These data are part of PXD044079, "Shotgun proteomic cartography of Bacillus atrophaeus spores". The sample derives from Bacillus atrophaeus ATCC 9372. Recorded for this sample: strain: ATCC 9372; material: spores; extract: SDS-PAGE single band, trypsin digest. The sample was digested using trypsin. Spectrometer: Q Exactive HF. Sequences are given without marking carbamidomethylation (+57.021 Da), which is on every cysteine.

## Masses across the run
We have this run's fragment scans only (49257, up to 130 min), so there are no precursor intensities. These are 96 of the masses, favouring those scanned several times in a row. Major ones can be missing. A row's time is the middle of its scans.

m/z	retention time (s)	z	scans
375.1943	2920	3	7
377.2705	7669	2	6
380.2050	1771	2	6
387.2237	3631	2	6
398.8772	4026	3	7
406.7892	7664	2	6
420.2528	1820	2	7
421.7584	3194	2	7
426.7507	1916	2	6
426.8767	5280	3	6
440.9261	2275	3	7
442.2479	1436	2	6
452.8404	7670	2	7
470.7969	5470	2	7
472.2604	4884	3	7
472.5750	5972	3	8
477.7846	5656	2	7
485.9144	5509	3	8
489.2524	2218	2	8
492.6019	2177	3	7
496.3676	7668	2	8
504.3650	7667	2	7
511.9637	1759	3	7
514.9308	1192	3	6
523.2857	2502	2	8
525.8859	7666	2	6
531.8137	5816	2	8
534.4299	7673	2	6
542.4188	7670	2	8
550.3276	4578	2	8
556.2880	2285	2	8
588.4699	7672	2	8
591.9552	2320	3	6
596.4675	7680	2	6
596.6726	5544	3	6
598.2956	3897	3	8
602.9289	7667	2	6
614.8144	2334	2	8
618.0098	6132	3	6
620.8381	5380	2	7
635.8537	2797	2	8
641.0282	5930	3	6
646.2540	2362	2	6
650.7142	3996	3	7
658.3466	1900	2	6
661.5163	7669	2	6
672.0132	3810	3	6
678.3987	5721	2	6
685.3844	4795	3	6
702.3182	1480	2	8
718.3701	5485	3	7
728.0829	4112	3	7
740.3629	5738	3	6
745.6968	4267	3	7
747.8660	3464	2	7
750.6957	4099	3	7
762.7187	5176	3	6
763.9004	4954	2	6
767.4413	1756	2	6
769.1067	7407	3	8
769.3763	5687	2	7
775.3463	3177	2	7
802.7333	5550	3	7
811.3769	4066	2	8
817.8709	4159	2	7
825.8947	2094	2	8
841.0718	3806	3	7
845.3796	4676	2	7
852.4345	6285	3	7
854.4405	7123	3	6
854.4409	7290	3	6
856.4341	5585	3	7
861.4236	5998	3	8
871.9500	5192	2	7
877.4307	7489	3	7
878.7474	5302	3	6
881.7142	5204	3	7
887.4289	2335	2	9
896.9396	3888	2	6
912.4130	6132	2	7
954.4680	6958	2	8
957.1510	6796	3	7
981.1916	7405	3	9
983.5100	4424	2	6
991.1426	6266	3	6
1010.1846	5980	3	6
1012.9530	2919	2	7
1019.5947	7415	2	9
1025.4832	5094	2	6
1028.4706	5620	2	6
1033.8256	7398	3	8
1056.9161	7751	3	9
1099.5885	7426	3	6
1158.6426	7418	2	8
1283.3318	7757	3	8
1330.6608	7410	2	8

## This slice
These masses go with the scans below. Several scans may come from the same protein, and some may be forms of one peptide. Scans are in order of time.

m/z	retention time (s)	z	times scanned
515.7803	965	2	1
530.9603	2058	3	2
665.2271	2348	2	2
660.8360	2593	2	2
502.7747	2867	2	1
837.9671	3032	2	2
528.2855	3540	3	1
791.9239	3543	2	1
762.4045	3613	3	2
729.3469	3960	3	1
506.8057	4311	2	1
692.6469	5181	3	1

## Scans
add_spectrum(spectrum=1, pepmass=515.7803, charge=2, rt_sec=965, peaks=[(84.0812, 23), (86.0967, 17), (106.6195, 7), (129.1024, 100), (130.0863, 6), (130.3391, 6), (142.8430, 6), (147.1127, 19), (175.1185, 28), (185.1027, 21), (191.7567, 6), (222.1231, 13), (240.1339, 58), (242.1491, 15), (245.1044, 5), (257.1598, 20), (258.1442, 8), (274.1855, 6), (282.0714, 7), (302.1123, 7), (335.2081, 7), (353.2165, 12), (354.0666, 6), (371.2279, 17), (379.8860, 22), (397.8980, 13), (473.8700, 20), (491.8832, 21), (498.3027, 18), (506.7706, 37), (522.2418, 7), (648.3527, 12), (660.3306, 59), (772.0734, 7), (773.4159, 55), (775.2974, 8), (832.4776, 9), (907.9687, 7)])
Ranking:
#1 EKIGNENVK - fairly high
Source protein: Lipoprotein (BATR1942_00260, A0ABN3Z639)
Assigned peaks: y1 (147.1127) | y6 (660.3306) | y7 (773.4159) | b2 (258.1442) | b3 (371.2279) | y1-H2O (129.1024) | y1-NH3 (130.0863) | b2-H2O (240.1339) | b3-H2O (353.2165) | p-H2O++ (506.7706) | K-NH3 immonium (84.0812) | L/I immonium (86.0967)

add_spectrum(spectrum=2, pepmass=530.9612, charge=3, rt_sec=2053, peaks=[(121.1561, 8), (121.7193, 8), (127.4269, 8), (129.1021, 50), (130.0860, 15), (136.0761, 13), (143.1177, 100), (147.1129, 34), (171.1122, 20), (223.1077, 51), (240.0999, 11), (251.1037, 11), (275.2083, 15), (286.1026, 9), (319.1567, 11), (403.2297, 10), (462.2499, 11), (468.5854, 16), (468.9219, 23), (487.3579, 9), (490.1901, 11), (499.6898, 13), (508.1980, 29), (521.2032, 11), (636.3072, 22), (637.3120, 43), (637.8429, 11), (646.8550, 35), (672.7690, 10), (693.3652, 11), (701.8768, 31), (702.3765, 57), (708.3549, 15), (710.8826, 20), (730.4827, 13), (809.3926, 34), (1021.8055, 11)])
Ranking:
#1 GIQSSETSAKDVLKK - fairly high
Source protein: Iron-dicitrate ABC transporter (Binding lipoprotein) (BATR1942_01345, A0ABM5LTP1)
Assigned peaks: y1 (147.1129) | y2 (275.2083) | y4 (487.3579) | y6 (730.4827) | y12++ (646.8550) | y13++ (710.8826) | b2 (171.1122) | y1-H2O (129.1021) | y1-NH3 (130.0860) | y12-H2O++ (637.8429) | y13-H2O++ (701.8768) | y13-NH3++ (702.3765) | a2 (143.1177)

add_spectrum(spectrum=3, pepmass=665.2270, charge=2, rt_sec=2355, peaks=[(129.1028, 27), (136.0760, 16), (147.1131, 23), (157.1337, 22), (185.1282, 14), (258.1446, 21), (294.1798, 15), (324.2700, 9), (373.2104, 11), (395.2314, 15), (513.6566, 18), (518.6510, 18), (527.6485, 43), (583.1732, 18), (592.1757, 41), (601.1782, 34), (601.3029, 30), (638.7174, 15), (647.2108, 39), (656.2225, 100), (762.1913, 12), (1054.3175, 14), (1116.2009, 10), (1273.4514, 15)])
Ranking: no confident match

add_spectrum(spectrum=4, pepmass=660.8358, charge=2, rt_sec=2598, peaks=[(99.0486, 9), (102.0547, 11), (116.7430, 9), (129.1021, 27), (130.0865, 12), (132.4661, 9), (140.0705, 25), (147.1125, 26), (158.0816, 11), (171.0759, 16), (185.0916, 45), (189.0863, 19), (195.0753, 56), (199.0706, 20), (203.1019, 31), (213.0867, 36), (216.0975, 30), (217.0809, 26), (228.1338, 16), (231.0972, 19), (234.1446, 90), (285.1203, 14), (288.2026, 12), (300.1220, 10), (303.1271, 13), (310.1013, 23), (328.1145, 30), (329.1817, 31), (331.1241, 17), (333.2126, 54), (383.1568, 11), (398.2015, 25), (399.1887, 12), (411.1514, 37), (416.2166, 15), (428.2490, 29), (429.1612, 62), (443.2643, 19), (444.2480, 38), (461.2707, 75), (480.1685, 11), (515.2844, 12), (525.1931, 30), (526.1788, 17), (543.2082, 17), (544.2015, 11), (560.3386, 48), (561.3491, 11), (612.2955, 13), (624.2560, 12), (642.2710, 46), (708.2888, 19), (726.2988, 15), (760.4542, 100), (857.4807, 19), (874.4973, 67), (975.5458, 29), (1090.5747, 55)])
Ranking:
#1 ETDTNVTVQVSK - high
Source protein: Lipoprotein (BATR1942_00260, A0ABN3Z639)
Assigned peaks: y1 (147.1125) | y2 (234.1446) | y3 (333.2126) | y4 (461.2707) | y5 (560.3386) | y7 (760.4542) | y8 (874.4973) | y9 (975.5458) | y10 (1090.5747) | b2 (231.0972) | y1-H2O (129.1021) | y1-NH3 (130.0865) | y4-H2O (443.2643) | y4-NH3 (444.2480) | b2-H2O (213.0867) | b3-H2O (328.1145) | b4-H2O (429.1612) | b5-H2O (543.2082) | b6-H2O (642.2710) | a1 (102.0547) | a2 (203.1019) | int(TD-CO) (189.0863) | int(TD-H2O) (199.0706) | int(TN) (216.0975) | int(TD) (217.0809) | int(VQ) (228.1338) | int(TVQ) (329.1817) | int(DTN) (331.1241) | int(TNVT) (416.2166) | int(VTVQ) (428.2490)

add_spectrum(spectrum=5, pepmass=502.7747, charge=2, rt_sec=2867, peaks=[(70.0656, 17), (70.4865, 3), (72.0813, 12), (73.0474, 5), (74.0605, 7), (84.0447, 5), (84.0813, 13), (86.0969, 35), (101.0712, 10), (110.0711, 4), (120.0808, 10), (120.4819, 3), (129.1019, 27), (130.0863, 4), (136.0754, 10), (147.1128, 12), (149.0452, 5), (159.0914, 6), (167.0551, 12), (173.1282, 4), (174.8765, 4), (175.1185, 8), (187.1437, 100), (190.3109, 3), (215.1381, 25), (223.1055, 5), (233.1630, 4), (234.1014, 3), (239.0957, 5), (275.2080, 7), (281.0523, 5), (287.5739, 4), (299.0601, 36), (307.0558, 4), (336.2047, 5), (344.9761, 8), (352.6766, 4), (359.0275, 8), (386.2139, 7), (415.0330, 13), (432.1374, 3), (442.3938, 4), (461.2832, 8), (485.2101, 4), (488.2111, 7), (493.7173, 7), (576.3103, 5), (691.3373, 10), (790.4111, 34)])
Ranking:
#1 TIVDDWKK - high
Source protein: Iron-dicitrate ABC transporter (Binding lipoprotein) (BATR1942_01345, A0ABM5LTP1)
Assigned peaks: y1 (147.1128) | y2 (275.2080) | y3 (461.2832) | y4 (576.3103) | y5 (691.3373) | y6 (790.4111) | b2 (215.1381) | y1-H2O (129.1019) | y1-NH3 (130.0863) | a1 (74.0605) | a2 (187.1437) | V immonium (72.0813) | K-NH3 immonium (84.0813) | L/I immonium (86.0969) | W immonium (159.0914)

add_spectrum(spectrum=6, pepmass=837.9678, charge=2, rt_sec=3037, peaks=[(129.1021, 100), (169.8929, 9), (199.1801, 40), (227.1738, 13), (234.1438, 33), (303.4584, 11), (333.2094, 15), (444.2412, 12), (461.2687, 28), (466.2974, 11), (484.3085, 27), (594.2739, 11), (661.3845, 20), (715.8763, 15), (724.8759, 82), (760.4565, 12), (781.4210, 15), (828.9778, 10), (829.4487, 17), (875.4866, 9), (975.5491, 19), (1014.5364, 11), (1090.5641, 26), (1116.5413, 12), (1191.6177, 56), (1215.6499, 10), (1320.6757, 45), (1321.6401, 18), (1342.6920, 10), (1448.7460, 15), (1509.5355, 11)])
Against scan 4, the neutral mass is about 354.26 Da heavier. Shared peaks include that scan's y2, y3, y4, y7, y9 and y10.
Ranking:
#1 LIKETDTNVTVQVSK - high
Source protein: Lipoprotein (BATR1942_00260, A0ABN3Z639)
Assigned peaks: y2 (234.1438) | y3 (333.2094) | y4 (461.2687) | y6 (661.3845) | y7 (760.4565) | y9 (975.5491) | y10 (1090.5641) | y11 (1191.6177) | y12 (1320.6757) | y13 (1448.7460) | y13++ (724.8759) | y14++ (781.4210) | b2 (227.1738) | b4 (484.3085) | b9 (1014.5364) | b12 (1342.6920) | y1-H2O (129.1021) | y4-NH3 (444.2412) | y13-H2O++ (715.8763) | b4-H2O (466.2974) | a2 (199.1801) | p-NH3++ (829.4487)

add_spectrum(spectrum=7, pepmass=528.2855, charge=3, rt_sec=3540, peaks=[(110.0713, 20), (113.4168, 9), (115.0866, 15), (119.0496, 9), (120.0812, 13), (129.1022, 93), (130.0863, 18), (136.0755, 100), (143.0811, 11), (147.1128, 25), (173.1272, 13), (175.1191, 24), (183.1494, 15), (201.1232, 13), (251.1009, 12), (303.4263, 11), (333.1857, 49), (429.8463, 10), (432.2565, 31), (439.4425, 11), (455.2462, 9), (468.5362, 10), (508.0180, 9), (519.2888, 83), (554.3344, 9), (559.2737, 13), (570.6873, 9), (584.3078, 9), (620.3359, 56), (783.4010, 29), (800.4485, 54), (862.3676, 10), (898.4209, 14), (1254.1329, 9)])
Ranking:
#1 KLVGSSIDYTSVGTR - high
Source protein: Iron-dicitrate ABC transporter (Binding lipoprotein) (BATR1942_01345, A0ABM5LTP1)
Assigned peaks: y1 (175.1191) | y3 (333.1857) | y4 (432.2565) | y5 (519.2888) | y6 (620.3359) | y7 (783.4010) | y8 (898.4209) | b8 (800.4485) | b6-H2O (554.3344) | int(SI-CO) (173.1272) | int(SI) (201.1232) | Y immonium (136.0755)

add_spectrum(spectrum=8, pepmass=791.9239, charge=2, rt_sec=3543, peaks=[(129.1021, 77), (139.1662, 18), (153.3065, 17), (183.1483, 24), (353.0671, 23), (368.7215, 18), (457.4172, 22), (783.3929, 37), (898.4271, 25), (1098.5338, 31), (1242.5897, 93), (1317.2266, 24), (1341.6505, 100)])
Ranking:
#1 KLVGSSIDYTSVGTR - fairly high
Source protein: Iron-dicitrate ABC transporter (Binding lipoprotein) (BATR1942_01345, A0ABM5LTP1)
Assigned peaks: y7 (783.3929) | y8 (898.4271) | y10 (1098.5338) | y12 (1242.5897) | y13 (1341.6505)

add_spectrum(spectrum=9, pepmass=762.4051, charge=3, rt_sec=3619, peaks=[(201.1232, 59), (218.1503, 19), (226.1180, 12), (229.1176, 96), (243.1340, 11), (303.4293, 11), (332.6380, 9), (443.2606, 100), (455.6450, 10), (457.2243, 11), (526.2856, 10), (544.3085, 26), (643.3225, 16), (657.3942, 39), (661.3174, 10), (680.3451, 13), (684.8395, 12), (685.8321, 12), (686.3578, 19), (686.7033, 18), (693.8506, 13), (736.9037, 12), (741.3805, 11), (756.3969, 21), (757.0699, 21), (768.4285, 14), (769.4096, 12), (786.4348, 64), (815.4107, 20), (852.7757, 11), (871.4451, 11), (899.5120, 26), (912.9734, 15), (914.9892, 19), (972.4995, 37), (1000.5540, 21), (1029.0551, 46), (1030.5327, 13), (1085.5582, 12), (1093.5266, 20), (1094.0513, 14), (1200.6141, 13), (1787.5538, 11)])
Ranking:
#1 VEIDSKRQEAETLELTPQAK - high
Source protein: Lipoprotein (BATR1942_00260, A0ABN3Z639)
Assigned peaks: y2 (218.1503) | y4 (443.2606) | y5 (544.3085) | y6 (657.3942) | y7 (786.4348) | y8 (899.5120) | y9 (1000.5540) | y16++ (914.9892) | y17++ (972.4995) | y18++ (1029.0551) | b2 (229.1176) | b4 (457.2243) | b9 (1085.5582) | b11++ (643.3225) | b12++ (693.8506) | b15++ (871.4451) | y7-H2O (768.4285) | y7-NH3 (769.4096) | b12-H2O++ (684.8395) | b13-H2O++ (741.3805) | b16-H2O++ (912.9734) | a2 (201.1232) | p-H2O+++ (756.3969) | int(PQ) (226.1180) | int(EI) (243.1340)

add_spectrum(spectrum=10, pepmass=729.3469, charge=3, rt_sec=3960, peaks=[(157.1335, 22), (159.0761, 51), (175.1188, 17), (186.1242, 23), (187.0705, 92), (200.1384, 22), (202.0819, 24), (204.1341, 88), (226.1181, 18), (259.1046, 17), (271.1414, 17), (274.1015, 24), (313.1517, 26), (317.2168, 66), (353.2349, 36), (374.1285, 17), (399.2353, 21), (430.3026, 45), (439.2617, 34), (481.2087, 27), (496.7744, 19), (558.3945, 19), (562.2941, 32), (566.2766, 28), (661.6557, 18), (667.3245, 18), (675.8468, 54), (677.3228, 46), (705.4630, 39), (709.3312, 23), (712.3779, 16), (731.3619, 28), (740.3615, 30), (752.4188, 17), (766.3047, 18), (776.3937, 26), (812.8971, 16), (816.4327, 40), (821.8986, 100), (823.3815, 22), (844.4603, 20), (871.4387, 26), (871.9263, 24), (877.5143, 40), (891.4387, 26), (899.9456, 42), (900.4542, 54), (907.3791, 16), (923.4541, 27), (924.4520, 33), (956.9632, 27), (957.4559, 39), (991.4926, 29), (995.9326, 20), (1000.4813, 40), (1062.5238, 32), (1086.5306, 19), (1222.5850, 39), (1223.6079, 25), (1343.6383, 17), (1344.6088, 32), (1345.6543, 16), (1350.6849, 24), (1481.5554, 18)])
Ranking:
#1 ADSNGVYEKDDDGDFKLIGK - high
Source protein: Lipoprotein (BATR1942_00260, A0ABN3Z639)
Assigned peaks: y2 (204.1341) | y3 (317.2168) | y4 (430.3026) | y5 (558.3945) | y6 (705.4630) | y6++ (353.2349) | y8 (877.5143) | y8++ (439.2617) | y9++ (496.7744) | y11 (1222.5850) | y12 (1350.6849) | y12++ (675.8468) | y13++ (740.3615) | y14++ (821.8986) | y15++ (871.4387) | y16++ (899.9456) | y17++ (956.9632) | y18++ (1000.4813) | b2 (187.0705) | b3 (274.1015) | b14 (1481.5554) | y2-H2O (186.1242) | y12-NH3++ (667.3245) | y13-H2O++ (731.3619) | y14-H2O++ (812.8971) | y16-NH3++ (891.4387) | y18-H2O++ (991.4926) | a2 (159.0761) | int(SN) (202.0819) | int(SNG) (259.1046) | int(NGV) (271.1414) | int(DSNG) (374.1285) | y16++ M+1 (900.4542)
Further peaks fit a co-eluting peptide: GNKVDVVKGEAYFVDSNSVR [z=3] - y1 (175.1188) | b4 (399.2353) | y5 (562.2941) | y6 (677.3228) | y8 (923.4541)

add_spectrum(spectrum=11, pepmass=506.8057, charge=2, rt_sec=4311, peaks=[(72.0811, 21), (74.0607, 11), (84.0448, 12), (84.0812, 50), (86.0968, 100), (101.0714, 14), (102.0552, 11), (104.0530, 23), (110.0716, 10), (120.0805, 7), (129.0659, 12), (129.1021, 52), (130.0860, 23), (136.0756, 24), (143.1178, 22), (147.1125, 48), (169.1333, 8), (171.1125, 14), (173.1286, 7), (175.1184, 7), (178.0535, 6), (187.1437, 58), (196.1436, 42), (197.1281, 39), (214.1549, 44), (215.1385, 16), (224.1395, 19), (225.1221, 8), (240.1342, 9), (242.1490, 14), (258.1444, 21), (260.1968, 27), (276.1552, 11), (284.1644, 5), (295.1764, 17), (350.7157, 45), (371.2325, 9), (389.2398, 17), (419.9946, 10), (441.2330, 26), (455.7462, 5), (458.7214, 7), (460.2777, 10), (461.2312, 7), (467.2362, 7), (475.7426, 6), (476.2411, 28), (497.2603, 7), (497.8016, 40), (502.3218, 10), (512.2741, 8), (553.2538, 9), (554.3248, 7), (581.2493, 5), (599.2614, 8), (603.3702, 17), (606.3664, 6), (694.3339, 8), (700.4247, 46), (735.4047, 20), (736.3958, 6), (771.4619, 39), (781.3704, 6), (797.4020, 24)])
Ranking:
#1 QIAPTIELK - high
Source protein: Iron-dicitrate ABC transporter (Binding lipoprotein) (BATR1942_01345, A0ABM5LTP1)
Assigned peaks: y1 (147.1125) | y2 (260.1968) | y3 (389.2398) | y4 (502.3218) | y5 (603.3702) | y6 (700.4247) | y6++ (350.7157) | y7 (771.4619) | b2 (242.1490) | y1-H2O (129.1021) | y1-NH3 (130.0860) | y3-H2O (371.2325) | b2-H2O (224.1395) | b2-NH3 (225.1221) | b3-H2O (295.1764) | b6-H2O (606.3664) | b7-H2O (735.4047) | a1 (101.0714) | a2 (214.1549) | p-H2O++ (497.8016) | int(TI-CO) (187.1437) | int(TI-H2O) (197.1281) | int(TI) (215.1385) | int(PTIE) (441.2330) | T immonium (74.0607) | E-H2O immonium (84.0448) | K-NH3 immonium (84.0812) | L/I immonium (86.0968) | E immonium (102.0552)

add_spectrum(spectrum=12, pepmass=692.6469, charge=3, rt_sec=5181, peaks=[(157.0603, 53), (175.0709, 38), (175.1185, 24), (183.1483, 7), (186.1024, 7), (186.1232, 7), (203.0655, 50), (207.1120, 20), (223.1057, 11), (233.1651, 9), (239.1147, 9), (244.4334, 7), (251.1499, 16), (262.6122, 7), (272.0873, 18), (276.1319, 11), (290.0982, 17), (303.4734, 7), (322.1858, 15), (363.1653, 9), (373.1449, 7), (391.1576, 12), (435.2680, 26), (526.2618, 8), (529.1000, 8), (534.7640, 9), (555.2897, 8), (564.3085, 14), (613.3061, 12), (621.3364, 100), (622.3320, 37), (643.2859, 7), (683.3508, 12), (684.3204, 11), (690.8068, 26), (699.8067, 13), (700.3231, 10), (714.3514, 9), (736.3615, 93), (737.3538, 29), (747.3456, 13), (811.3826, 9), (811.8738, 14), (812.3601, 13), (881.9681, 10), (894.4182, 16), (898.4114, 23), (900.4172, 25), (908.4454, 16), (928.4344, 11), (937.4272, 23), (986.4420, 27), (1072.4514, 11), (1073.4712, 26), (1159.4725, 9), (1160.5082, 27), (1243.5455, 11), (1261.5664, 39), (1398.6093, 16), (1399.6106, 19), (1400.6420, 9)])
Ranking:
#1 SDSFQLHTSSSYDGEIFR - high
Source protein: Iron-dicitrate ABC transporter (Binding lipoprotein) (BATR1942_01345, A0ABM5LTP1)
Assigned peaks: y1 (175.1185) | y2 (322.1858) | y3 (435.2680) | y4 (564.3085) | y5 (621.3364) | y6 (736.3615) | y8 (986.4420) | y9 (1073.4712) | y10 (1160.5082) | y11 (1261.5664) | y12 (1398.6093) | y12++ (699.8067) | y16++ (937.4272) | b2 (203.0655) | b3 (290.0982) | y11-H2O (1243.5455) | y12-H2O++ (690.8068) | y13-H2O++ (747.3456) | y14-H2O++ (811.3826) | y14-NH3++ (811.8738) | y16-H2O++ (928.4344) | b3-H2O (272.0873) | b8-H2O (898.4114) | b10-H2O (1072.4514) | b11-H2O (1159.4725) | a2 (175.0709) | int(LH) (251.1499) | int(FQ) (276.1319) | int(SFQ) (363.1653) | y12 M+1 (1399.6106)

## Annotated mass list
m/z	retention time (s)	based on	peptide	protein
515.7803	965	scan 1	EKIGNENVK	Lipoprotein (A0ABN3Z639)
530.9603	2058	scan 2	GIQSSETSAKDVLKK	Iron-dicitrate ABC transporter (Binding lipoprotein) (A0ABM5LTP1)
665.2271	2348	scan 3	unlabelled	-
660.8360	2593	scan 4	ETDTNVTVQVSK	Lipoprotein (A0ABN3Z639)
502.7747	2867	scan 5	TIVDDWKK	Iron-dicitrate ABC transporter (Binding lipoprotein) (A0ABM5LTP1)
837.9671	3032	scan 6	LIKETDTNVTVQVSK	Lipoprotein (A0ABN3Z639)
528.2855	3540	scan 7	KLVGSSIDYTSVGTR	Iron-dicitrate ABC transporter (Binding lipoprotein) (A0ABM5LTP1)
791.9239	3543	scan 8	KLVGSSIDYTSVGTR	Iron-dicitrate ABC transporter (Binding lipoprotein) (A0ABM5LTP1)
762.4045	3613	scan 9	VEIDSKRQEAETLELTPQAK	Lipoprotein (A0ABN3Z639)
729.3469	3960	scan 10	ADSNGVYEKDDDGDFKLIGK	Lipoprotein (A0ABN3Z639)
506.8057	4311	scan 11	QIAPTIELK	Iron-dicitrate ABC transporter (Binding lipoprotein) (A0ABM5LTP1)
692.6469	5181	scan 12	SDSFQLHTSSSYDGEIFR	Iron-dicitrate ABC transporter (Binding lipoprotein) (A0ABM5LTP1)

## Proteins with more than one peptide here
- Scans 1, 4, 6, 9 and 10: 5 peptides of Lipoprotein (BATR1942_00260, A0ABN3Z639). These scans cover residues 98-106 and 112-166 of its 213 residues.
- Scans 2, 5, 7, 8, 11 and 12: 5 peptides of Iron-dicitrate ABC transporter (Binding lipoprotein) (BATR1942_01345, A0ABM5LTP1). These scans cover residues 95-109, 141-149, 208-225, 264-271 and 299-313 of its 317 residues.